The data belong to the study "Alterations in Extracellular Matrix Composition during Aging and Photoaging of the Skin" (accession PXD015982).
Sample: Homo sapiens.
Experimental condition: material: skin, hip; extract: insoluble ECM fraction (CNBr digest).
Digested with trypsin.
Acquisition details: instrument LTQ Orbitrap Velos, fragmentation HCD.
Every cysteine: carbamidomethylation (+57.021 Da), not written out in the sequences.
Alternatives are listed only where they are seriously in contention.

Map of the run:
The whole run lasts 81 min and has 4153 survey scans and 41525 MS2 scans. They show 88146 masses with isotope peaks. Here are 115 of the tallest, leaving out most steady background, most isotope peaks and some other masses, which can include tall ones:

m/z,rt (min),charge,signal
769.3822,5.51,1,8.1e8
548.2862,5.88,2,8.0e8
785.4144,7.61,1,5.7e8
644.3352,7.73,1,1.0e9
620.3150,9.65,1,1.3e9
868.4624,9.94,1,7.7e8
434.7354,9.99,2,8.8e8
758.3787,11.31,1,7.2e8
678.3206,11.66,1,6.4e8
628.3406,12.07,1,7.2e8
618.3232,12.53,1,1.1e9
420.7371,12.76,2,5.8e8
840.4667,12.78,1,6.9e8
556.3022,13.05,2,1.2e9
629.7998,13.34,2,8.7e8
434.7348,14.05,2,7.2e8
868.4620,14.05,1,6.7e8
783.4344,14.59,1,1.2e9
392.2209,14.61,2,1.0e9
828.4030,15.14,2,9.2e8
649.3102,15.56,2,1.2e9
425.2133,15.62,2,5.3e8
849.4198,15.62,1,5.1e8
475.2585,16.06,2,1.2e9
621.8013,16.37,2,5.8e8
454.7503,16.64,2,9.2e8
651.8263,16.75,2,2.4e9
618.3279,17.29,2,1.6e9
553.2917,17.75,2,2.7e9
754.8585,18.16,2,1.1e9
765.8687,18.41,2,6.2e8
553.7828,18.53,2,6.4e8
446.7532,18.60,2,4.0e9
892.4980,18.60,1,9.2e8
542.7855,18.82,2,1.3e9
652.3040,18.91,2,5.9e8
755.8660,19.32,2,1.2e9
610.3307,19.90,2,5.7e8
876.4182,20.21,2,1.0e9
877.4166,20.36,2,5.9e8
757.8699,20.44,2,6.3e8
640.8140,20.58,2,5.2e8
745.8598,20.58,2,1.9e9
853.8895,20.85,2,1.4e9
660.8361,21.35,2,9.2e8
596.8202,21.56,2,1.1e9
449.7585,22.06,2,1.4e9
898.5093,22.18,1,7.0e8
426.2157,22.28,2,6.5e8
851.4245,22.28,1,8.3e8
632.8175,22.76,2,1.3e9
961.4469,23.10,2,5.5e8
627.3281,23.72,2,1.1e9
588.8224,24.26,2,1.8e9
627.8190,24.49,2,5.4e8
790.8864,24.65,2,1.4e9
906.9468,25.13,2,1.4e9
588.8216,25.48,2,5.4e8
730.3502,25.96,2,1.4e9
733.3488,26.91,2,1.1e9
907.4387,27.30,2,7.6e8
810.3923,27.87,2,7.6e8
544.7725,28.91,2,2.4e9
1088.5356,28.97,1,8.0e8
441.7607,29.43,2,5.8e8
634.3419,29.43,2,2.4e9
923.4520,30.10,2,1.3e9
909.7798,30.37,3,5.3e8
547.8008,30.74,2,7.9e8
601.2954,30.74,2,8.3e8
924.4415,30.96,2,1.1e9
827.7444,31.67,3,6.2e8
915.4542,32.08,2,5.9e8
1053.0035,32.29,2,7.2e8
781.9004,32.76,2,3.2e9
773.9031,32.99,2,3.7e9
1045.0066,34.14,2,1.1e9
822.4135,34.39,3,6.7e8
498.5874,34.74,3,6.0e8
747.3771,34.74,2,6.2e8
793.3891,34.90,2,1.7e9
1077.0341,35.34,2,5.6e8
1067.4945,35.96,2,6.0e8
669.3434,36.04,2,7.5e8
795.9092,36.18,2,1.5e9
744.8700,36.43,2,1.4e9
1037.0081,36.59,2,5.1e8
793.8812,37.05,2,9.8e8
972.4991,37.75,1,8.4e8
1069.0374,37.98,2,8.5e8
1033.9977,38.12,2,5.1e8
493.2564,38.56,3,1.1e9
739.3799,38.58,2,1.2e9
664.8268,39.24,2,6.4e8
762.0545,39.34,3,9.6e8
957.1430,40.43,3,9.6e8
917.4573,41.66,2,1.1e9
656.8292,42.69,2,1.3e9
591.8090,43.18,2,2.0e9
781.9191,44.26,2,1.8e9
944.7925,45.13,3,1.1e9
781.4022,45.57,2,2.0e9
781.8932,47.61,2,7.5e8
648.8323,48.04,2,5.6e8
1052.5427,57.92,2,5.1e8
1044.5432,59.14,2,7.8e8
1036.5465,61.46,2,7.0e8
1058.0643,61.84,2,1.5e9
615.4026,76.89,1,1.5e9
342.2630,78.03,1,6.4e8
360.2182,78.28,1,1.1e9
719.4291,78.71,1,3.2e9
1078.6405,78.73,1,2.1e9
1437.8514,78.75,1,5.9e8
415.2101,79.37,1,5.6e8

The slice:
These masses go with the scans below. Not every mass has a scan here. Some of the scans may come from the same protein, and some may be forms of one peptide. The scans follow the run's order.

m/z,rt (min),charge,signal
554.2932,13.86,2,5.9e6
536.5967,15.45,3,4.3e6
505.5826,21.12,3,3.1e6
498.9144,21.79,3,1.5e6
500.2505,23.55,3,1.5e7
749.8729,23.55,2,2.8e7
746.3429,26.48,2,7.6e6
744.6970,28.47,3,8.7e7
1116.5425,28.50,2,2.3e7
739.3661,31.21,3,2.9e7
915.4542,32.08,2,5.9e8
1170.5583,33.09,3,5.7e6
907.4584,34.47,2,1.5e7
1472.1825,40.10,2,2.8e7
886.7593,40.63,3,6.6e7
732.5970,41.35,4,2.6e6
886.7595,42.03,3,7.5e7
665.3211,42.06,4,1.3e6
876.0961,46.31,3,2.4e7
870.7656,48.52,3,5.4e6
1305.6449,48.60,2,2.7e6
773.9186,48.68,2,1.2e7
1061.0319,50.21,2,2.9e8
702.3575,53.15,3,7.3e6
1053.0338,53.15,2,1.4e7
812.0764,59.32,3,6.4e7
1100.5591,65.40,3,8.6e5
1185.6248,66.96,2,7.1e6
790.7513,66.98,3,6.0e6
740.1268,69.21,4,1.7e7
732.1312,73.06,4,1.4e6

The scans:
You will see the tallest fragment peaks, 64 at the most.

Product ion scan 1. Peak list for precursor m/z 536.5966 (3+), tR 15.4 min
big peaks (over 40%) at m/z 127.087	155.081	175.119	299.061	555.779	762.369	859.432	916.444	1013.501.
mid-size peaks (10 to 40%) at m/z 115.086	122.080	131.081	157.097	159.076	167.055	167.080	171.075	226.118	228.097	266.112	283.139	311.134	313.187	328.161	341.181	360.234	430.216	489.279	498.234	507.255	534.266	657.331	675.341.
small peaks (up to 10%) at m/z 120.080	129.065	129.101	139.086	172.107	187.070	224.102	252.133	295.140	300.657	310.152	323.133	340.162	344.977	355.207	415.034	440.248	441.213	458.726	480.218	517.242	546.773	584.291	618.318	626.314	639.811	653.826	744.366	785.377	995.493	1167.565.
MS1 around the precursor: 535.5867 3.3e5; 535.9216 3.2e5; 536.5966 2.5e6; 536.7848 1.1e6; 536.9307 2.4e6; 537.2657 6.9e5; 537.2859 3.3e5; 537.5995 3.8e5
Peptide matches:
1) SAGPQGPPGPSGEEGKR, probability 0.99
From: Collagen alpha-2(I) chain (COL1A2, P08123)
Fragment ions: 175.12: y1; 360.23: y3; 489.28: y4; 618.32: y5; 675.34: y6; 762.37: y7; 859.43: y8; 430.22: y8++; 916.44: y9; 458.73: y9++; 1013.50: y10; 507.26: y10++; 555.78: y11++; 1167.57: y12; 584.29: y12++; 159.08: b2; 441.21: b5; 498.23: b6; 172.11: y3-NH3++; 300.66: y5-H2O++; 657.33: y6-H2O; 744.37: y7-H2O; 995.49: y10-H2O; 546.77: y11-H2O++; 639.81: y13-NH3++; 295.14: b4-H2O; 480.22: b6-H2O; 131.08: a2; 127.09: int. GP-CO; 129.07: int. AG; 155.08: int. GP; 187.07: int. GE; 226.12: int. PQ; 252.13: int. GPP; 283.14: int. GPQ; 340.16: int. GPQG; 534.27: int. PQGPPG

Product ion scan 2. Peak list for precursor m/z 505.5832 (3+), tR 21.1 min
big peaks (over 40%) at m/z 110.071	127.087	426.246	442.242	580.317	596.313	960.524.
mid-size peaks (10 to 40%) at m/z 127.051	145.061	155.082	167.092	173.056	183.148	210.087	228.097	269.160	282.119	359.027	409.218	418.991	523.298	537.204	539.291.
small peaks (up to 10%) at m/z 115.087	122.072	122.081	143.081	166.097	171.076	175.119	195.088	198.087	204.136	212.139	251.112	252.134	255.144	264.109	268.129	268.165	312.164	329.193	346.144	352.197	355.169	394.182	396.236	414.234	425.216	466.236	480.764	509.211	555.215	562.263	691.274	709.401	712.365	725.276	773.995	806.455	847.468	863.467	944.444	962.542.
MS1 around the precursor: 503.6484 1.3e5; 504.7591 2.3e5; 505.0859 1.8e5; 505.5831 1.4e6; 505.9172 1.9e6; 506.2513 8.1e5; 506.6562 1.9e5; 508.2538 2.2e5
Peptide matches:
1) DGTSGHPGPIGPP[Oxidation]GPR, probability 0.65
2) DGTSGHPGPIGP[Oxidation]PGPR, probability 0.05
From: Collagen alpha-1(III) chain (COL3A1, P02461), if the peptide is right
Fragment ions (top candidate): 175.12: y1; 329.19: y3; 442.24: y4; 539.29: y5; 596.31: y6; 709.40: y7; 806.46: y8; 863.47: y9; 960.52: y10; 480.76: y10++; 173.06: b2; 555.22: b6; 255.14: y2-NH3; 312.16: y3-NH3; 425.22: y4-NH3; 537.20: b6-H2O; 691.27: b8-H2O; 346.14: b8-H2O++; 145.06: a2; 127.09: int. PG-CO; 143.08: int. P[Oxidation]G-CO; 155.08: int. PG; 167.09: int. GH-CO; 171.08: int. P[Oxidation]G; 195.09: int. GH; 252.13: int. PGP; 264.11: int. SGH-H2O; 268.13: int. GPP[Oxidation]; 268.17: int. GPI; 282.12: int. SGH; 110.07: immonium H

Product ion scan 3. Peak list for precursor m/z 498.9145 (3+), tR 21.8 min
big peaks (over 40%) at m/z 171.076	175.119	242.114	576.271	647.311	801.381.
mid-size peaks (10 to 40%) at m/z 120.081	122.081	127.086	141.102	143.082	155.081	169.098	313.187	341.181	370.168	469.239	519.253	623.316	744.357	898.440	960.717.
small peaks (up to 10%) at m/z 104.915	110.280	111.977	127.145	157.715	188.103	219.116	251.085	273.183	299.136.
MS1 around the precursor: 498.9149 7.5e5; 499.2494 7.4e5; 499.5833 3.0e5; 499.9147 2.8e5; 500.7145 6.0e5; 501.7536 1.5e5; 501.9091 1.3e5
Peptide matches:
1) GAP[Oxidation]GAVGAPGPAGATGDR, probability 0.70
From: Collagen alpha-2(I) chain (COL1A2, P08123), if the peptide is right
Fragment ions: 175.12: y1; 519.25: y5; 576.27: y6; 647.31: y7; 744.36: y8; 801.38: y9; 898.44: y10; 242.11: b3; 299.14: b4; 370.17: b5; 469.24: b6; 127.09: int. PG-CO; 141.10: int. AP-CO; 143.08: int. P[Oxidation]G-CO; 155.08: int. PG; 169.10: int. AP; 171.08: int. P[Oxidation]G; 341.18: int. P[Oxidation]GAV

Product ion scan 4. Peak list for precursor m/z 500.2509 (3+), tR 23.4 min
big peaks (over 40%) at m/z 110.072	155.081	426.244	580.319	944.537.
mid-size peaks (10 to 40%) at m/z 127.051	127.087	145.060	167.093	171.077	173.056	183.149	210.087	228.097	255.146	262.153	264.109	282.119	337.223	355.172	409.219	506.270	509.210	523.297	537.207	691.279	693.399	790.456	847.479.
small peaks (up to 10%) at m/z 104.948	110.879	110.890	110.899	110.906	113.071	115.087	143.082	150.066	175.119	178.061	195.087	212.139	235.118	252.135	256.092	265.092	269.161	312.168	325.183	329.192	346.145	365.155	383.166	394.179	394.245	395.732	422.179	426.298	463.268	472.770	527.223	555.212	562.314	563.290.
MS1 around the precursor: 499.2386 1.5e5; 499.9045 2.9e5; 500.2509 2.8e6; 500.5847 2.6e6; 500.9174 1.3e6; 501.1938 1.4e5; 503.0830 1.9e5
Peptide matches:
1) DGTSGHPGPIGPPGPR, probability 0.99
From: Collagen alpha-1(III) chain (COL3A1, P02461)
Fragment ions: 175.12: y1; 329.19: y3; 426.24: y4; 523.30: y5; 262.15: y5++; 580.32: y6; 693.40: y7; 790.46: y8; 395.73: y8++; 847.48: y9; 944.54: y10; 472.77: y10++; 173.06: b2; 555.21: b6; 255.15: y2-NH3; 312.17: y3-NH3; 409.22: y4-NH3; 506.27: y5-NH3; 563.29: y6-NH3; 256.09: b3-H2O; 537.21: b6-H2O; 691.28: b8-H2O; 346.15: b8-H2O++; 145.06: a2; 527.22: a6; 127.09: int. PG-CO; 155.08: int. PG; 167.09: int. GH-CO; 195.09: int. GH; 235.12: int. HP; 252.14: int. PGP; 264.11: int. SGH-H2O; 282.12: int. SGH; 383.17: int. TSGH; 110.07: immonium H

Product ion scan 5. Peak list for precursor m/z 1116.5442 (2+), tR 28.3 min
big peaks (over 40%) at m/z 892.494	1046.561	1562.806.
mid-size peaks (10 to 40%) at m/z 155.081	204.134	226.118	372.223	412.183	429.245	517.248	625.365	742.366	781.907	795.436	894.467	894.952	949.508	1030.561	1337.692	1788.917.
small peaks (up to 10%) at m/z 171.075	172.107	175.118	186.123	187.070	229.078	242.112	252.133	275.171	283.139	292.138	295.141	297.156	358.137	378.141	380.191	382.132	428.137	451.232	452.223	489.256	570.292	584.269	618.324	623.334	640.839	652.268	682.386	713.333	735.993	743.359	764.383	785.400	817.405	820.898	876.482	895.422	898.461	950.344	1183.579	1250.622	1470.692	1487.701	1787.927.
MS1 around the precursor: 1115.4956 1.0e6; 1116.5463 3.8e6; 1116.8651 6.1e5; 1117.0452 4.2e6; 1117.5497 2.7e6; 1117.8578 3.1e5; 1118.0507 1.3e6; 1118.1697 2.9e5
Peptide matches:
1) GENGSPGAPGAPGHPGPP[Oxidation]GPVGPAGK, probability 0.90
From: Collagen alpha-1(III) chain (COL3A1, P02461)
Fragment ions: 204.13: y2; 275.17: y3; 372.22: y4; 429.25: y5; 625.37: y7; 682.39: y8; 795.44: y9; 892.49: y10; 949.51: y11; 1046.56: y12; 1337.69: y15; 1562.81: y18; 781.91: y18++; 1787.93: y21; 894.47: y21++; 187.07: b2; 358.14: b4; 186.12: y2-H2O; 428.14: b5-NH3; 652.27: b8-H2O; 155.08: int. PG; 171.08: int. P[Oxidation]G; 226.12: int. PGA; 242.11: int. GSP; 252.13: int. PGP; 283.14: int. GAPG; 292.14: int. PGH; 297.16: int. APGA; 380.19: int. PGAPG; 451.23: int. PGAPGA; 517.25: int. PGAPGH

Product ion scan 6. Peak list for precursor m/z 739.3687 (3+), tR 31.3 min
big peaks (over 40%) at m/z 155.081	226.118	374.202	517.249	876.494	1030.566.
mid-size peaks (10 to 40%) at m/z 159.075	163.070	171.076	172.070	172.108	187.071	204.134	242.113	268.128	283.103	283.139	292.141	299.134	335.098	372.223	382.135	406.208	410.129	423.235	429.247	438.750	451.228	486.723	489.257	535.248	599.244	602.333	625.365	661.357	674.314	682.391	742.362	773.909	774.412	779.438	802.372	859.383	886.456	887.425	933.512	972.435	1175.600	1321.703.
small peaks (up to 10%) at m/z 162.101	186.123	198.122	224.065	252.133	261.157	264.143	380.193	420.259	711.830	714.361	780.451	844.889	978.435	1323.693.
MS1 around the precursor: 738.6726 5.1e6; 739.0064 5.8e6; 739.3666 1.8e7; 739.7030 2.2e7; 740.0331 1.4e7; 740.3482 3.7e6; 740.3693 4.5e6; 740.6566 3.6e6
Against scan 5, the neutral mass is about 15.99 Da lighter. The peaks in common include scan 5's b2, y2, y4, y5, y7 and y8. Shifted by that mass: that scan's y9 to 779.44, y10 to 876.49, y11 to 933.51, y12 to 1030.57, y15 to 1321.70.
Peptide matches:
1) GENGSPGAPGAPGHPGPPGPVGPAGK, probability 0.99
From: Collagen alpha-1(III) chain (COL3A1, P02461)
Fragment ions: 204.13: y2; 372.22: y4; 429.25: y5; 625.37: y7; 682.39: y8; 779.44: y9; 876.49: y10; 438.75: y10++; 933.51: y11; 1030.57: y12; 1321.70: y15; 661.36: y15++; 773.91: y18++; 886.46: y21++; 187.07: b2; 599.24: b7; 844.89: b20++; 186.12: y2-H2O; 283.10: b3-H2O; 159.08: a2; 226.12: int. PGA; 242.11: int. GSP; 252.13: int. PGP; 283.14: int. GAPG; 292.14: int. PGH; 299.13: int. GSPG; 380.19: int. PGAPG; 406.21: int. PGPPG; 451.23: int. PGAPGA; 517.25: int. PGAPGH; 774.41: y18++ iso1

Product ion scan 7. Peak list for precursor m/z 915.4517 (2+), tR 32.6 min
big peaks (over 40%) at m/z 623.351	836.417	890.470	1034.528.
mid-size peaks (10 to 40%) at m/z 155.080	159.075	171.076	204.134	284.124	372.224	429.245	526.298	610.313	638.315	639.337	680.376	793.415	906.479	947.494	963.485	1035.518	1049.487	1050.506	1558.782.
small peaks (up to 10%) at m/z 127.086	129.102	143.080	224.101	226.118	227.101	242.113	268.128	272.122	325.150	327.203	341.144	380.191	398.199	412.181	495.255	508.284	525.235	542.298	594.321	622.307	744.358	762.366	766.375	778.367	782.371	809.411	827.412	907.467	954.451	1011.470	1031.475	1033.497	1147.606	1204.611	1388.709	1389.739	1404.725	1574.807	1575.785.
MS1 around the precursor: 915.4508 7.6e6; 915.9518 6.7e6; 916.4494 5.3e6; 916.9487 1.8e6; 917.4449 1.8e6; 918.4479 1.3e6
Peptide matches:
1) TGP[Oxidation]P[Oxidation]GPSGISGPP[Oxidation]GPPGPAGK, probability 0.70
From: Collagen alpha-2(I) chain (COL1A2, P08123), if the peptide is right
Fragment ions: 204.13: y2; 372.22: y4; 429.25: y5; 526.30: y6; 623.35: y7; 680.38: y8; 793.42: y9; 890.47: y10; 947.49: y11; 1034.53: y12; 1147.61: y13; 1204.61: y14; 1388.71: y16; 1558.78: y18; 836.42: y19++; 159.08: b2; 272.12: b3; 129.10: y1-H2O; 827.41: y19-H2O++; 778.37: b9-H2O; 127.09: int. GP-CO; 143.08: int. GP[Oxidation]-CO; 155.08: int. GP; 171.08: int. GP[Oxidation]; 224.10: int. GPS-H2O; 226.12: int. GPA; 227.10: int. P[Oxidation]P[Oxidation]; 242.11: int. GPS; 268.13: int. P[Oxidation]GP; 284.12: int. GP[Oxidation]P[Oxidation]; 325.15: int. GPP[Oxidation]G; 341.14: int. GP[Oxidation]P[Oxidation]G; 380.19: int. PGPAG; 412.18: int. P[Oxidation]GPSG

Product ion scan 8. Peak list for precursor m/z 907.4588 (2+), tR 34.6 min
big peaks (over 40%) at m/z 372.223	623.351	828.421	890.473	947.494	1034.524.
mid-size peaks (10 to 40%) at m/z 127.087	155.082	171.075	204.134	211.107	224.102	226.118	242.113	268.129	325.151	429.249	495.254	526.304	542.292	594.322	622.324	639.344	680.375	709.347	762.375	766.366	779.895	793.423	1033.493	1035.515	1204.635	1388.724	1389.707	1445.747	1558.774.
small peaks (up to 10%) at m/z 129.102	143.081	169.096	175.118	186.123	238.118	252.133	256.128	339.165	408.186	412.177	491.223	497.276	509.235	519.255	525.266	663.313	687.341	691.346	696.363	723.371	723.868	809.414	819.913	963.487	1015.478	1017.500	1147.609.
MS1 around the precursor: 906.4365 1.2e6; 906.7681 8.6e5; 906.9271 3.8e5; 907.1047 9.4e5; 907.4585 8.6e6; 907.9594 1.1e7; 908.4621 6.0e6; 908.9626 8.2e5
Peptide matches:
1) TGPP[Oxidation]GPSGISGPPGPP[Oxidation]GPAGK, probability 0.55
2) TGPP[Oxidation]GPSGISGPP[Oxidation]GPPGPAGK, probability 0.20
From: Collagen alpha-2(I) chain (COL1A2, P08123), if the peptide is right
Fragment ions (top candidate): 204.13: y2; 372.22: y4; 429.25: y5; 542.29: y6; 639.34: y7; 696.36: y8; 793.42: y9; 890.47: y10; 947.49: y11; 1034.52: y12; 1147.61: y13; 1204.64: y14; 1388.72: y16; 1445.75: y17; 723.37: y17++; 1558.77: y18; 779.90: y18++; 828.42: y19++; 256.13: b3; 129.10: y1-H2O; 186.12: y2-H2O; 525.27: y6-NH3; 622.32: y7-NH3; 1017.50: y12-NH3; 819.91: y19-NH3++; 238.12: b3-H2O; 408.19: b5-H2O; 762.38: b9-H2O; 127.09: int. GP-CO; 143.08: int. P[Oxidation]G-CO; 155.08: int. GP; 169.10: int. PA; 171.08: int. P[Oxidation]G; 211.11: int. PP[Oxidation]; 224.10: int. GPS-H2O; 226.12: int. GPA; 242.11: int. GPS; 252.13: int. GPP; 268.13: int. GPP[Oxidation]; 325.15: int. GPP[Oxidation]G; 339.17: int. SGPP; 509.24: int. PP[Oxidation]GPSG; 519.26: int. PPGPP[Oxidation]G; 723.87: y17++ iso1

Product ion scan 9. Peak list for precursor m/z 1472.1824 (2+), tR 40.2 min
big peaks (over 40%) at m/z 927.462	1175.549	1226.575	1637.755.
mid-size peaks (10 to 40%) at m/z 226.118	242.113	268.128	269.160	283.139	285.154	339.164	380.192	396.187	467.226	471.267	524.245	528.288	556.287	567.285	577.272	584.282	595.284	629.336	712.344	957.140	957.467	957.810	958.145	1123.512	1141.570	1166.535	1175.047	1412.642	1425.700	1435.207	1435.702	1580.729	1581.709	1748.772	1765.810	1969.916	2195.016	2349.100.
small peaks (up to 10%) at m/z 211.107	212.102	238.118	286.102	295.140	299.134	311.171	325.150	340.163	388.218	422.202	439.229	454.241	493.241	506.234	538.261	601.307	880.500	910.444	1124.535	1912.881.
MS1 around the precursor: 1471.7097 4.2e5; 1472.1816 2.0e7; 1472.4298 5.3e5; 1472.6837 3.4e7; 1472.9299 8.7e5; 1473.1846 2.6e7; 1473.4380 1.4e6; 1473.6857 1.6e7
Peptide matches:
1) GPP[Oxidation]GAAGAPGPQGFQGPAGEP[Oxidation]GEP[Oxidation]GQTGPAGAR, probability 0.70
From: Collagen alpha-2(I) chain (COL1A2, P08123), if the peptide is right
Fragment ions: 471.27: y5; 528.29: y6; 629.34: y7; 927.46: y10; 1226.58: y13; 1412.64: y15; 1580.73: y17; 1637.76: y18; 1765.81: y19; 1912.88: y20; 1969.92: y21; 2195.02: y23; 2349.10: y25; 1175.05: y25++; 268.13: b3; 325.15: b4; 396.19: b5; 467.23: b6; 524.25: b7; 595.28: b8; 454.24: y5-NH3; 910.44: y10-NH3; 1748.77: y19-NH3; 1166.54: y25-NH3++; 506.23: b7-H2O; 577.27: b8-H2O; 439.23: a6; 567.29: a8; 211.11: int. PP[Oxidation]; 226.12: int. PQ; 242.11: int. P[Oxidation]GA; 283.14: int. GPQ; 299.13: int. P[Oxidation]GQ; 339.16: int. PP[Oxidation]GA; 340.16: int. GPQG; 380.19: int. PGPQ; 584.28: int. PGPQGF; 1175.55: y25++ iso1

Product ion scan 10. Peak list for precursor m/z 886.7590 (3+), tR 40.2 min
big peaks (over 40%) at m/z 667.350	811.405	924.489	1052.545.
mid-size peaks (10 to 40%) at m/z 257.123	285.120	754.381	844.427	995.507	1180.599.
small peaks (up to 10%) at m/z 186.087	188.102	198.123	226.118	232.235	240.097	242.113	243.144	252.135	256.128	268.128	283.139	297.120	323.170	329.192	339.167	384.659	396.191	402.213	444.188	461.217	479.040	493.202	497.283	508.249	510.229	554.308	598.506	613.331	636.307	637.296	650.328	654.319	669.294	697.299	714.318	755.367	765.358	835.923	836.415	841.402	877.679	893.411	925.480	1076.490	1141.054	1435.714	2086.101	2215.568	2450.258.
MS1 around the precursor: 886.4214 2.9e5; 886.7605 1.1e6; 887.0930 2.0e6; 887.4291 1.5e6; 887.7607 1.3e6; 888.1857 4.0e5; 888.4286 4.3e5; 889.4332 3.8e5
Peptide matches:
1) GFPGNP[Oxidation]GAP[Oxidation]GSPGPAGQQGAIGSP[Oxidation]GPAGPR, probability 0.20
2) GFP[Oxidation]GNPGAP[Oxidation]GSPGPAGQQGAIGSP[Oxidation]GPAGPR, probability 0.20
From: Collagen alpha-1(III) chain (COL3A1, P02461), if the peptide is right
Fragment ions (top candidate): 329.19: y3; 497.28: y5; 554.31: y6; 667.35: y7; 754.38: y8; 811.41: y9; 924.49: y10; 1052.55: y12; 1180.60: y13; 844.43: y19++; 714.32: b8; 650.33: y7-NH3; 697.30: b8-NH3; 186.09: int. GQ; 226.12: int. GPA; 242.11: int. P[Oxidation]GA; 252.14: int. PGP; 257.12: int. QQ; 268.13: int. P[Oxidation]GP; 283.14: int. GPAG; 285.12: int. GNP[Oxidation]; 323.17: int. PGPA; 339.17: int. SPGP; 508.25: int. PGPAGQ; 510.23: int. PGNP[Oxidation]GA

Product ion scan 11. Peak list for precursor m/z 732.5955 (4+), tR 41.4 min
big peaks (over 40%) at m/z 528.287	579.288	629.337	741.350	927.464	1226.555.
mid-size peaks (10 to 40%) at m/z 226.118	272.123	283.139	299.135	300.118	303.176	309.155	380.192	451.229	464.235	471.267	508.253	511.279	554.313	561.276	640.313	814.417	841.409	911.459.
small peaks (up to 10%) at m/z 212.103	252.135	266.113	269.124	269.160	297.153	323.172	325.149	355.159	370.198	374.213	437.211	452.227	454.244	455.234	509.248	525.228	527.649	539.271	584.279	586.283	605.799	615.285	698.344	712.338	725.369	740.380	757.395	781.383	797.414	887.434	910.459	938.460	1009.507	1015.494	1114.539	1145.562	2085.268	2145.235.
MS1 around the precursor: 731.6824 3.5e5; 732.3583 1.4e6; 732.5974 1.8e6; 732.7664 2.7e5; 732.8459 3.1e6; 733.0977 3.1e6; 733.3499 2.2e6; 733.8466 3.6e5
Peptide matches:
1) GPPGAAGAPGPQGFQGPAGEP[Oxidation]GEP[Oxidation]GQTGPAGAR, probability 0.65
From: Collagen alpha-2(I) chain (COL1A2, P08123), if the peptide is right
Fragment ions: 303.18: y3; 374.21: y4; 471.27: y5; 528.29: y6; 629.34: y7; 757.40: y8; 814.42: y9; 927.46: y10; 464.24: y10++; 252.14: b3; 309.16: b4; 380.19: b5; 451.23: b6; 508.25: b7; 579.29: b8; 1015.49: b13; 454.24: y5-NH3; 370.20: y8-H2O++; 455.23: y10-H2O++; 561.28: b8-H2O; 226.12: int. PQ; 283.14: int. GPQ; 297.15: int. PGAA; 299.14: int. P[Oxidation]GQ; 300.12: int. GEP[Oxidation]; 323.17: int. PPGA; 355.16: int. PAGE; 437.21: int. PGPQG; 525.23: int. PAGEP[Oxidation]G; 584.28: int. PGPQGF; 615.29: int. PQGFQG

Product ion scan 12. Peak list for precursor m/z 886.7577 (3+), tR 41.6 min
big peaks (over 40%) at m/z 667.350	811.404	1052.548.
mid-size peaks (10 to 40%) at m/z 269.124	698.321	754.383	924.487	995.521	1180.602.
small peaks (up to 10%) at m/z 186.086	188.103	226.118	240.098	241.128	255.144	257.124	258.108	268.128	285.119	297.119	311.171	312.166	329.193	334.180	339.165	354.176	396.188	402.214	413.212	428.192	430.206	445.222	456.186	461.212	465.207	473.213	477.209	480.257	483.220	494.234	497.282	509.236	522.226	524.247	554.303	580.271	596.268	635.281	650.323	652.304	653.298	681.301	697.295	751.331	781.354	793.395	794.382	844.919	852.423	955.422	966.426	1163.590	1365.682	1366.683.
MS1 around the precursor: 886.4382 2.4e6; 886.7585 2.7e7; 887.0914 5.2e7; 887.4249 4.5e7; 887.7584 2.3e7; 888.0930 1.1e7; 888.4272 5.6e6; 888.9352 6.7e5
Peptide matches:
1) GFPGNPGAP[Oxidation]GSP[Oxidation]GPAGQQGAIGSP[Oxidation]GPAGPR, probability 0.35
From: Collagen alpha-1(III) chain (COL3A1, P02461), if the peptide is right
Fragment ions: 329.19: y3; 497.28: y5; 554.30: y6; 667.35: y7; 334.18: y7++; 754.38: y8; 811.40: y9; 924.49: y10; 995.52: y11; 1052.55: y12; 1180.60: y13; 1365.68: y15; 852.42: y19++; 473.21: b5; 698.32: b8; 955.42: b11; 255.14: y2-NH3; 312.17: y3-NH3; 480.26: y5-NH3; 650.32: y7-NH3; 793.40: y9-H2O; 794.38: y9-NH3; 456.19: b5-NH3; 681.30: b8-NH3; 445.22: a5; 186.09: int. GQ; 226.12: int. PGA; 240.10: int. P[Oxidation]GS-H2O; 257.12: int. QQ; 258.11: int. P[Oxidation]GS; 268.13: int. P[Oxidation]GP; 269.12: int. PGN; 339.17: int. PGAP[Oxidation]; 354.18: int. PAGQ; 396.19: int. PGAP[Oxidation]G; 483.22: int. PGAP[Oxidation]GS; 494.23: int. PGNPGA; 524.25: int. P[Oxidation]GPAGQ; 1366.68: y15 iso1

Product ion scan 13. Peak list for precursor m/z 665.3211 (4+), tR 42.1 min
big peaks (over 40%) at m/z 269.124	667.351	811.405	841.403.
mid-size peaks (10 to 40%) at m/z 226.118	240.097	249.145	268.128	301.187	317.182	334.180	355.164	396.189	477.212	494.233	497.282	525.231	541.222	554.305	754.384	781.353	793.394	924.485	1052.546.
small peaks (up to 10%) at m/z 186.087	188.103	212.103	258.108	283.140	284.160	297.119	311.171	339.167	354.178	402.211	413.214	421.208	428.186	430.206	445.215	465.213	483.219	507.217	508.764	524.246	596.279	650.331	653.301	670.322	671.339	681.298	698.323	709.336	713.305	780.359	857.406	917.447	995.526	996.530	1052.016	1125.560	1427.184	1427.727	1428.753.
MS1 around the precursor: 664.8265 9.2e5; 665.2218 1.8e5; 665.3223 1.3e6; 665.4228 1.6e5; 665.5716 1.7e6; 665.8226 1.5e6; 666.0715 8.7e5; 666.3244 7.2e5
Peptide matches:
1) GFPGNPGAP[Oxidation]GSP[Oxidation]GPAGQQGAIGSP[Oxidation]GPAGPR, probability 0.30
From: Collagen alpha-1(III) chain (COL3A1, P02461), if the peptide is right
Fragment ions: 497.28: y5; 249.15: y5++; 554.31: y6; 667.35: y7; 334.18: y7++; 754.38: y8; 811.41: y9; 924.49: y10; 995.53: y11; 1052.55: y12; 698.32: b8; 650.33: y7-NH3; 793.39: y9-H2O; 681.30: b8-NH3; 186.09: int. GQ; 212.10: int. NP; 226.12: int. PGA; 240.10: int. P[Oxidation]GS-H2O; 258.11: int. P[Oxidation]GS; 268.13: int. P[Oxidation]GP; 269.12: int. PGN; 283.14: int. GPAG; 339.17: int. PGAP[Oxidation]; 354.18: int. PAGQ; 355.16: int. SP[Oxidation]GP; 396.19: int. PGAP[Oxidation]G; 483.22: int. PGAP[Oxidation]GS; 494.23: int. PGNPGA; 524.25: int. P[Oxidation]GPAGQ; 525.23: int. P[Oxidation]GSP[Oxidation]GP

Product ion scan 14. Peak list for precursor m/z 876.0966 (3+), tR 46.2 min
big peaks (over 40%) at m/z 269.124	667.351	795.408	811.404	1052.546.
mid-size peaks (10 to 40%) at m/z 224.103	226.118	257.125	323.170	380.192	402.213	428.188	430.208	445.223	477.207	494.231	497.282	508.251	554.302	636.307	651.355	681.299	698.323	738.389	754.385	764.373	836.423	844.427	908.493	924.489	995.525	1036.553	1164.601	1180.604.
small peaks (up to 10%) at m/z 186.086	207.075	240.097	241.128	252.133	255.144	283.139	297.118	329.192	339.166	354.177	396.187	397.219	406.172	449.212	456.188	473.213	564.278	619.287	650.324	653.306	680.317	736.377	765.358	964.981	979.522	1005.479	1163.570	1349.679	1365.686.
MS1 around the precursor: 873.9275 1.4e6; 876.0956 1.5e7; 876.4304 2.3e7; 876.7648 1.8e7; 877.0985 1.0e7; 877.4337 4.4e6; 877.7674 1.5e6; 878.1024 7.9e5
Peptide matches:
1) GFPGNPGAPGSPGPAGQQGAIGSP[Oxidation]GPAGPR, probability 0.40
From: Collagen alpha-1(III) chain (COL3A1, P02461), if the peptide is right
Fragment ions: 329.19: y3; 497.28: y5; 554.30: y6; 667.35: y7; 754.39: y8; 811.40: y9; 924.49: y10; 995.53: y11; 1052.55: y12; 1180.60: y13; 1365.69: y15; 844.43: y19++; 964.98: y22++; 473.21: b5; 698.32: b8; 255.14: y2-NH3; 650.32: y7-NH3; 736.38: y8-H2O; 1163.57: y13-NH3; 456.19: b5-NH3; 680.32: b8-H2O; 681.30: b8-NH3; 186.09: int. GQ; 226.12: int. PGA; 252.13: int. PGP; 257.13: int. QQ; 269.12: int. PGN; 283.14: int. GAPG; 323.17: int. PGAP; 339.17: int. PGSP; 354.18: int. PAGQ; 380.19: int. PGAPG; 396.19: int. PGSPG; 494.23: int. PGNPGA; 508.25: int. PGPAGQ

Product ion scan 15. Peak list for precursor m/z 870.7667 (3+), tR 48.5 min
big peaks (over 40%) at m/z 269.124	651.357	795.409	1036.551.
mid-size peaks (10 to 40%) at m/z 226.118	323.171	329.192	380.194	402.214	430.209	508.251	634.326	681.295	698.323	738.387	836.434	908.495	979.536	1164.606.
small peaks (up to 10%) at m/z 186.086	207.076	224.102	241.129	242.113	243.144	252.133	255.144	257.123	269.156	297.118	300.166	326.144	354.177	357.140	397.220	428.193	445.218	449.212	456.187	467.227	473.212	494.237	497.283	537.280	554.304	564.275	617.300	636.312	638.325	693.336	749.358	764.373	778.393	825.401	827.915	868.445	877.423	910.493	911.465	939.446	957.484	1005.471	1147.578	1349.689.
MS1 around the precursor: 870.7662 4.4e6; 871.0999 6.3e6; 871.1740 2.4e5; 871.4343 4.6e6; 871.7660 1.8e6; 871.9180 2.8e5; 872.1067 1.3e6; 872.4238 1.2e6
Peptide matches:
1) GFPGNPGAPGSPGPAGQQGAIGSPGPAGPR, probability 0.90
From: Collagen alpha-1(III) chain (COL3A1, P02461)
Fragment ions: 329.19: y3; 497.28: y5; 554.30: y6; 651.36: y7; 738.39: y8; 795.41: y9; 908.50: y10; 979.54: y11; 1036.55: y12; 1164.61: y13; 1349.69: y15; 836.43: y19++; 473.21: b5; 698.32: b8; 255.14: y2-NH3; 537.28: y6-NH3; 634.33: y7-NH3; 1147.58: y13-NH3; 638.33: y14-NH3++; 827.92: y19-NH3++; 456.19: b5-NH3; 681.30: b8-NH3; 445.22: a5; 186.09: int. GQ; 224.10: int. PGS-H2O; 226.12: int. PGA; 242.11: int. PGS; 252.13: int. PGP; 257.12: int. QQ; 269.12: int. PGN; 323.17: int. PGAP; 326.14: int. GNPG; 354.18: int. PAGQ; 380.19: int. PGAPG; 467.23: int. PGAPGS; 494.24: int. PGNPGA; 508.25: int. PGPAGQ

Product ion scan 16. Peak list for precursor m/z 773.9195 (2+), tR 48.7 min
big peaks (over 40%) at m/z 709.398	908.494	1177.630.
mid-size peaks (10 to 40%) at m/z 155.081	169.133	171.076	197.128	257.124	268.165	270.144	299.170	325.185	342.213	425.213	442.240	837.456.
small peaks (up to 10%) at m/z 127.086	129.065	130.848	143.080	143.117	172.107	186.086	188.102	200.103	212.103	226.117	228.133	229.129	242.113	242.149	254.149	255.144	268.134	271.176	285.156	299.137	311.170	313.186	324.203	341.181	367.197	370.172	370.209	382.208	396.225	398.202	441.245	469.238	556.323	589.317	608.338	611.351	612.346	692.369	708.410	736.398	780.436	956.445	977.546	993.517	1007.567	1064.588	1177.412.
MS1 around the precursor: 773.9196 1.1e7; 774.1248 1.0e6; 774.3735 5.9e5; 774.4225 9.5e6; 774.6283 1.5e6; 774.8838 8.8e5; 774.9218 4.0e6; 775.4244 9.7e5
Peptide matches:
1) GAAGLP[Oxidation]GVAGAPGLP[Oxidation]GPR, probability 0.75
From: Collagen alpha-2(I) chain (COL1A2, P08123), if the peptide is right
Fragment ions: 442.24: y4; 612.35: y6; 709.40: y7; 780.44: y8; 837.46: y9; 908.49: y10; 1007.57: y11; 1064.59: y12; 1177.63: y13; 589.32: y13++; 129.07: b2; 200.10: b3; 257.12: b4; 370.21: b5; 255.14: y2-NH3; 425.21: y4-NH3; 692.37: b9-H2O; 172.11: a3; 229.13: a4; 342.21: a5; 127.09: int. PG-CO; 143.08: int. AA; 155.08: int. PG; 171.08: int. P[Oxidation]G; 226.12: int. GAP; 228.13: int. GVA; 242.15: int. AGL; 268.17: int. PGL; 270.14: int. P[Oxidation]GV; 285.16: int. GVAG; 299.17: int. VAGA; 313.19: int. AAGL; 341.18: int. GLP[Oxidation]G; 398.20: int. P[Oxidation]GVAG; 469.24: int. P[Oxidation]GVAGA

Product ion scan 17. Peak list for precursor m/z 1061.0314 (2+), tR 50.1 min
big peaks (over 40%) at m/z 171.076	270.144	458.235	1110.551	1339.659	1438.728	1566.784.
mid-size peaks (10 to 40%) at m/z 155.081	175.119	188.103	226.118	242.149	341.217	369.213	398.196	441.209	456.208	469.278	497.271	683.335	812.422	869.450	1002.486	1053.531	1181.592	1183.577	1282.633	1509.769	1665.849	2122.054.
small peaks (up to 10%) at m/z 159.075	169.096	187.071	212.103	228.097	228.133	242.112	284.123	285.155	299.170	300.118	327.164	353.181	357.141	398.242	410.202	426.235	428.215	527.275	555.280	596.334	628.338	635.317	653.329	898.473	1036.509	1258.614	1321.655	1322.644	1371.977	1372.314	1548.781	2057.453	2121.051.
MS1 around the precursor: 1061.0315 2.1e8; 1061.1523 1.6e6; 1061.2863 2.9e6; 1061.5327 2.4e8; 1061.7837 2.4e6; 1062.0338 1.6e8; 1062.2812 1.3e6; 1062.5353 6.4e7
Peptide matches:
1) GEP[Oxidation]GVVGAVGTAGPSGPSGLPGER, probability 0.75
From: Collagen alpha-2(I) chain (COL1A2, P08123), if the peptide is right
Fragment ions: 175.12: y1; 458.24: y4; 628.34: y6; 812.42: y8; 869.45: y9; 1053.53: y11; 1110.55: y12; 1181.59: y13; 1282.63: y14; 1339.66: y15; 1438.73: y16; 1509.77: y17; 1566.78: y18; 1665.85: y19; 187.07: b2; 300.12: b3; 357.14: b4; 456.21: b5; 555.28: b6; 683.34: b8; 441.21: y4-NH3; 1036.51: y11-NH3; 1321.66: y15-H2O; 1322.64: y15-NH3; 1548.78: y18-H2O; 159.08: a2; 428.22: a5; 2121.05: parent; 155.08: int. GP; 171.08: int. P[Oxidation]G; 226.12: int. AGP; 228.13: int. VGA; 242.11: int. GPS; 270.14: int. P[Oxidation]GV; 284.12: int. PGE; 285.16: int. GAVG; 327.16: int. TAGP; 369.21: int. P[Oxidation]GVV; 426.24: int. P[Oxidation]GVVG; 497.27: int. P[Oxidation]GVVGA; 2122.05: parent iso1

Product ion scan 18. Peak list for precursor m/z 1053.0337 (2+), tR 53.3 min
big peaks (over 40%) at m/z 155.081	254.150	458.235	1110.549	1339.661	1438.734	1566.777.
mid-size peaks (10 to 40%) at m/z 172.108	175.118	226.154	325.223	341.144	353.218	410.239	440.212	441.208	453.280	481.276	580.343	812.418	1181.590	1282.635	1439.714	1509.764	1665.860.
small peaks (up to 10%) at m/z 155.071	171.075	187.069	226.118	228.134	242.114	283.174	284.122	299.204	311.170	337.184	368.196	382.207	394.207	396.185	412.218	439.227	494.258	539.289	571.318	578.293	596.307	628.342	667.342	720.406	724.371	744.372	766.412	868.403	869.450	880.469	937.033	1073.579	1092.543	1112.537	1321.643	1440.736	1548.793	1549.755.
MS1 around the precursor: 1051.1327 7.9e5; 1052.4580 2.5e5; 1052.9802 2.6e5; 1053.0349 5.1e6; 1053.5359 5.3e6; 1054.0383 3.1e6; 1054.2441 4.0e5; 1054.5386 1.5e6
Peptide matches:
1) GEPGVVGAVGTAGPSGPSGLPGER, probability 0.99
From: Collagen alpha-2(I) chain (COL1A2, P08123)
Fragment ions: 175.12: y1; 458.24: y4; 571.32: y5; 628.34: y6; 812.42: y8; 869.45: y9; 1110.55: y12; 1181.59: y13; 1282.64: y14; 1339.66: y15; 1438.73: y16; 1509.76: y17; 1566.78: y18; 1665.86: y19; 187.07: b2; 284.12: b3; 341.14: b4; 440.21: b5; 539.29: b6; 596.31: b7; 667.34: b8; 766.41: b9; 441.21: y4-NH3; 1092.54: y12-H2O; 1321.64: y15-H2O; 1548.79: y18-H2O; 1549.76: y18-NH3; 578.29: b7-H2O; 412.22: a5; 155.08: int. PG; 226.12: int. AGP; 228.13: int. VGA; 242.11: int. GPS; 254.15: int. PGV; 353.22: int. PGVV; 410.24: int. PGVVG; 481.28: int. PGVVGA

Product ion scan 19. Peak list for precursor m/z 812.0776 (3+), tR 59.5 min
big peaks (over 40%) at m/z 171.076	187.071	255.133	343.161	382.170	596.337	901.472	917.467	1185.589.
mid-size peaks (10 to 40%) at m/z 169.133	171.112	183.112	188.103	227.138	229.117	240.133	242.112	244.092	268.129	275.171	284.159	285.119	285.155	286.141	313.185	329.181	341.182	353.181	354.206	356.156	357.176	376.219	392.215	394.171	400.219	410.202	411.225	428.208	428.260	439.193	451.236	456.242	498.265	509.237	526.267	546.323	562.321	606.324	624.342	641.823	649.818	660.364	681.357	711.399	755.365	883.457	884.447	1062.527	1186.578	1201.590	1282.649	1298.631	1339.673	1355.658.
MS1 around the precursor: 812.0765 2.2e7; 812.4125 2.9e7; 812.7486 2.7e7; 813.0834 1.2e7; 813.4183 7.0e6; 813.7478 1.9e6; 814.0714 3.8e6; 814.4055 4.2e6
Peptide matches:
1) GEVGLP[Oxidation]GLSGPVGP[Oxidation]P[Oxidation]GNP[Oxidation]GANGLTGAK, probability 0.60
2) GEVGLP[Oxidation]GLSGP[Oxidation]VGPP[Oxidation]GNP[Oxidation]GANGLTGAK, probability 0.10
From: Collagen alpha-2(I) chain (COL1A2, P08123), if the peptide is right
Fragment ions (top candidate): 275.17: y3; 376.22: y4; 546.32: y6; 660.36: y7; 901.47: y10; 451.24: y10++; 1185.59: y13; 1298.63: y14; 649.82: y14++; 1355.66: y15; 187.07: b2; 286.14: b3; 343.16: b4; 456.24: b5; 883.46: b10; 884.45: y10-NH3; 268.13: b3-H2O; 242.11: int. SGP; 284.16: int. GLP[Oxidation]; 285.12: int. P[Oxidation]GN; 285.16: int. NGL; 329.18: int. GLTG; 341.18: int. GLP[Oxidation]G; 356.16: int. NP[Oxidation]GA

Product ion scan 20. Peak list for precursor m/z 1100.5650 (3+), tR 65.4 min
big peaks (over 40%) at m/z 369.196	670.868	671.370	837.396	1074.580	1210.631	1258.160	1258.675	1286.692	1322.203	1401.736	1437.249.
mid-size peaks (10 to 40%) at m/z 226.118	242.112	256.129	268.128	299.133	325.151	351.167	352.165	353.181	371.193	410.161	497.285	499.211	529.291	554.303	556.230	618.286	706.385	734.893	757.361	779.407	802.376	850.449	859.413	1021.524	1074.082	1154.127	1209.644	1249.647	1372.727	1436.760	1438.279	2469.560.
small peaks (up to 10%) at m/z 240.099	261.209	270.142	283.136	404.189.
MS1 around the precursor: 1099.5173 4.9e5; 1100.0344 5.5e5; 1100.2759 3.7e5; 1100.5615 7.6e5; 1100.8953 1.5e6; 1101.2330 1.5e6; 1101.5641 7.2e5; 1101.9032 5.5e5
Peptide matches:
1) GPSGEAGTAGPP[Oxidation]GTP[Oxidation]GPQGLLGAP[Oxidation]GILGLP[Oxidation]GSRGER, probability 0.35
From: Collagen alpha-2(I) chain (COL1A2, P08123), if the peptide is right
Fragment ions: 529.29: y10++; 670.87: y13++; 706.39: y14++; 734.89: y15++; 1074.08: y22++; 1209.64: y25++; 1258.16: y26++; 1286.69: y27++; 1322.20: y28++; 1372.73: y29++; 1436.76: y31++; 242.11: b3; 299.13: b4; 499.21: b6; 556.23: b7; 757.36: y7-NH3; 1210.63: y12-NH3; 1249.65: y26-NH3++; 410.16: b5-H2O; 226.12: int. PQ; 268.13: int. GPP[Oxidation]; 325.15: int. GPP[Oxidation]G; 371.19: int. LP[Oxidation]GS; 671.37: y13++ iso1; 1074.58: y22++ iso1

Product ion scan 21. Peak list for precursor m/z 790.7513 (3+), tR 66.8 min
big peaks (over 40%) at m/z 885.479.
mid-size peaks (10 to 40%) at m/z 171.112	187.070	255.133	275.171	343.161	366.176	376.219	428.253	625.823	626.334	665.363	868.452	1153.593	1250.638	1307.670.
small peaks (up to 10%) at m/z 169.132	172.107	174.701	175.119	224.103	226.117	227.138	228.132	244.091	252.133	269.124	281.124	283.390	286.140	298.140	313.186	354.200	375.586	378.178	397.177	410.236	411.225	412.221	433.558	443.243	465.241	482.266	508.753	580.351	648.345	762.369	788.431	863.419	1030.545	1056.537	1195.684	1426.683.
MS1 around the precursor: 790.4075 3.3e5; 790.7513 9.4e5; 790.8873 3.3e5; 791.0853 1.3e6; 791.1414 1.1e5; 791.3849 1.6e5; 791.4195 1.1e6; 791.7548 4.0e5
Peptide matches:
1) GEVGLPGLSGPVGPPGNPGANGLTGAK, probability 0.90
From: Collagen alpha-2(I) chain (COL1A2, P08123)
Fragment ions: 275.17: y3; 376.22: y4; 788.43: y9; 885.48: y10; 443.24: y10++; 1056.54: y12; 1153.59: y13; 1250.64: y14; 625.82: y14++; 1307.67: y15; 187.07: b2; 286.14: b3; 343.16: b4; 868.45: y10-NH3; 171.11: int. GL; 226.12: int. PGA; 252.13: int. GPP; 269.12: int. PGN; 366.18: int. PPGN; 412.22: int. PGLSG

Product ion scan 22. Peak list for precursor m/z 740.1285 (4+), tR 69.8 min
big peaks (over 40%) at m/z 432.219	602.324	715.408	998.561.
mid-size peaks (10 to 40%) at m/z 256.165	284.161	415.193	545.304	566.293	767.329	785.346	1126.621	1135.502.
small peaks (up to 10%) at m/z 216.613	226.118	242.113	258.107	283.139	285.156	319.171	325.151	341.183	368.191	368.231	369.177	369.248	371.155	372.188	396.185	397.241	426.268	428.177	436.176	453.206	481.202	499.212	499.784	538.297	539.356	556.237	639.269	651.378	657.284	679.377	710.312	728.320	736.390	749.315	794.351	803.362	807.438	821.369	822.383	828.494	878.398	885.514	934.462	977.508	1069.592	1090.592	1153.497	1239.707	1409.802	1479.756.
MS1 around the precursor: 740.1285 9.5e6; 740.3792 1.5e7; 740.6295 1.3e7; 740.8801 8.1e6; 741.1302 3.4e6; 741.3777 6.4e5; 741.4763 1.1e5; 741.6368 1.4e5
Peptide matches:
1) GPSGEAGTAGPP[Oxidation]GTP[Oxidation]GPQGLLGAP[Oxidation]GILGLP[Oxidation]GSR, probability 0.65
From: Collagen alpha-2(I) chain (COL1A2, P08123), if the peptide is right
Fragment ions: 319.17: y3; 432.22: y4; 216.61: y4++; 545.30: y5; 602.32: y6; 715.41: y7; 828.49: y8; 885.51: y9; 998.56: y10; 499.78: y10++; 1069.59: y11; 1126.62: y12; 1239.71: y13; 1409.80: y15; 242.11: b3; 428.18: b5; 499.21: b6; 556.24: b7; 657.28: b8; 728.32: b9; 785.35: b10; 1153.50: b14; 415.19: y4-NH3; 481.20: b6-H2O; 639.27: b8-H2O; 710.31: b9-H2O; 767.33: b10-H2O; 1135.50: b14-H2O; 226.12: int. PQ; 258.11: int. GEA; 283.14: int. GPQ; 284.16: int. P[Oxidation]GI; 325.15: int. GPP[Oxidation]G; 341.18: int. GLP[Oxidation]G; 369.18: int. PP[Oxidation]GT; 371.16: int. PSGE; 396.19: int. P[Oxidation]GPQ; 397.24: int. P[Oxidation]GIL; 453.21: int. P[Oxidation]GPQG; 566.29: int. P[Oxidation]GPQGL

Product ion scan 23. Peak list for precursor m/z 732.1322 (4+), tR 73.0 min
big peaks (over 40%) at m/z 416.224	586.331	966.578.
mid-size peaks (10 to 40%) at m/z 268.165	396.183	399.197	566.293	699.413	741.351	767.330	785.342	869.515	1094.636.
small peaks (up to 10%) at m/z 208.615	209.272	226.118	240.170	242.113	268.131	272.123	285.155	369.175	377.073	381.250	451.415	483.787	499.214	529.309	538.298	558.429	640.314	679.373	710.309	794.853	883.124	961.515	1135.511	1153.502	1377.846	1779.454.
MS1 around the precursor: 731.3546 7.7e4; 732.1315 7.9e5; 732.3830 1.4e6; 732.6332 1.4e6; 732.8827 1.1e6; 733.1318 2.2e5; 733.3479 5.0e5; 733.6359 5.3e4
Peptide matches:
1) GPSGEAGTAGPP[Oxidation]GTP[Oxidation]GPQGLLGAPGILGLPGSR, probability 0.35
From: Collagen alpha-2(I) chain (COL1A2, P08123), if the peptide is right
Fragment ions: 416.22: y4; 208.62: y4++; 529.31: y5; 586.33: y6; 699.41: y7; 869.52: y9; 966.58: y10; 483.79: y10++; 1094.64: y12; 1377.85: y15; 242.11: b3; 499.21: b6; 785.34: b10; 1153.50: b14; 399.20: y4-NH3; 285.16: y6-NH3++; 710.31: b9-H2O; 767.33: b10-H2O; 1135.51: b14-H2O; 226.12: int. PQ; 268.13: int. GPP[Oxidation]; 268.17: int. PGI; 272.12: int. P[Oxidation]GT; 369.18: int. PP[Oxidation]GT; 381.25: int. PGIL; 566.29: int. P[Oxidation]GPQGL

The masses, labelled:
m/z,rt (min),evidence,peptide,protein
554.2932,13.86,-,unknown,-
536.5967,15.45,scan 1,SAGPQGPPGPSGEEGKR,COL1A2
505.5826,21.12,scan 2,DGTSGHPGPIGPP[Oxidation]GPR (uncertain),"COL3A1, if the peptide is right"
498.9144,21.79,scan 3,GAP[Oxidation]GAVGAPGPAGATGDR (uncertain),"COL1A2, if the peptide is right"
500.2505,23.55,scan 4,DGTSGHPGPIGPPGPR,COL3A1
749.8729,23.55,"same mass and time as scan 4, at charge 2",DGTSGHPGPIGPPGPR,COL3A1
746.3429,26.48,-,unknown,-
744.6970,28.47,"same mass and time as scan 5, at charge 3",GENGSPGAPGAPGHPGPP[Oxidation]GPVGPAGK,COL3A1
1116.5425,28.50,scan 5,GENGSPGAPGAPGHPGPP[Oxidation]GPVGPAGK,COL3A1
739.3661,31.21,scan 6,GENGSPGAPGAPGHPGPPGPVGPAGK,COL3A1
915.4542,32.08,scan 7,TGP[Oxidation]P[Oxidation]GPSGISGPP[Oxidation]GPPGPAGK (uncertain),"COL1A2, if the peptide is right"
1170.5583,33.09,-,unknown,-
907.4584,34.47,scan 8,TGPP[Oxidation]GPSGISGPPGPP[Oxidation]GPAGK (uncertain),"COL1A2, if the peptide is right"
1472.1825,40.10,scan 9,GPP[Oxidation]GAAGAPGPQGFQGPAGEP[Oxidation]GEP[Oxidation]GQTGPAGAR (uncertain),"COL1A2, if the peptide is right"
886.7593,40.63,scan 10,GFPGNP[Oxidation]GAP[Oxidation]GSPGPAGQQGAIGSP[Oxidation]GPAGPR (only a guess),"COL3A1, if the peptide is right"
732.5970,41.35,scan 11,GPPGAAGAPGPQGFQGPAGEP[Oxidation]GEP[Oxidation]GQTGPAGAR (uncertain),"COL1A2, if the peptide is right"
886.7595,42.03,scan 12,GFPGNPGAP[Oxidation]GSP[Oxidation]GPAGQQGAIGSP[Oxidation]GPAGPR (only a guess),"COL3A1, if the peptide is right"
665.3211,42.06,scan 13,GFPGNPGAP[Oxidation]GSP[Oxidation]GPAGQQGAIGSP[Oxidation]GPAGPR (only a guess),"COL3A1, if the peptide is right"
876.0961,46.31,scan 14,GFPGNPGAPGSPGPAGQQGAIGSP[Oxidation]GPAGPR (only a guess),"COL3A1, if the peptide is right"
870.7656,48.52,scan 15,GFPGNPGAPGSPGPAGQQGAIGSPGPAGPR,COL3A1
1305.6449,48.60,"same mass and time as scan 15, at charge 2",GFPGNPGAPGSPGPAGQQGAIGSPGPAGPR,COL3A1
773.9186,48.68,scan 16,GAAGLP[Oxidation]GVAGAPGLP[Oxidation]GPR (uncertain),"COL1A2, if the peptide is right"
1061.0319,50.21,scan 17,GEP[Oxidation]GVVGAVGTAGPSGPSGLPGER (uncertain),"COL1A2, if the peptide is right"
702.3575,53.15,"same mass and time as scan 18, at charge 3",GEPGVVGAVGTAGPSGPSGLPGER,COL1A2
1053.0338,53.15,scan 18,GEPGVVGAVGTAGPSGPSGLPGER,COL1A2
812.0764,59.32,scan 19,GEVGLP[Oxidation]GLSGPVGP[Oxidation]P[Oxidation]GNP[Oxidation]GANGLTGAK (uncertain),"COL1A2, if the peptide is right"
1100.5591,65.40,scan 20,GPSGEAGTAGPP[Oxidation]GTP[Oxidation]GPQGLLGAP[Oxidation]GILGLP[Oxidation]GSRGER (only a guess),"COL1A2, if the peptide is right"
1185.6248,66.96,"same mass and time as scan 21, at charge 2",GEVGLPGLSGPVGPPGNPGANGLTGAK,COL1A2
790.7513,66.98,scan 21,GEVGLPGLSGPVGPPGNPGANGLTGAK,COL1A2
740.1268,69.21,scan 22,GPSGEAGTAGPP[Oxidation]GTP[Oxidation]GPQGLLGAP[Oxidation]GILGLP[Oxidation]GSR (uncertain),"COL1A2, if the peptide is right"
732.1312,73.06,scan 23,GPSGEAGTAGPP[Oxidation]GTP[Oxidation]GPQGLLGAPGILGLPGSR (only a guess),"COL1A2, if the peptide is right"

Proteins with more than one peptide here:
- Scans 1, 18 and 21: 3 peptides of Collagen alpha-2(I) chain (COL1A2, P08123). These scans cover residues 283-309, 365-381 and 622-645 of its 1366 residues. Scans 3, 7, 8, 9, 11, 16, 17, 19, 20, 22 and 23 may belong here too.
- Scans 4, 5, 6 and 15: 3 peptides of Collagen alpha-1(III) chain (COL3A1, P02461). These scans cover residues 1035-1060, 1110-1139 and 1151-1166 of its 1466 residues. Scans 2, 10, 12, 13 and 14 may belong here too.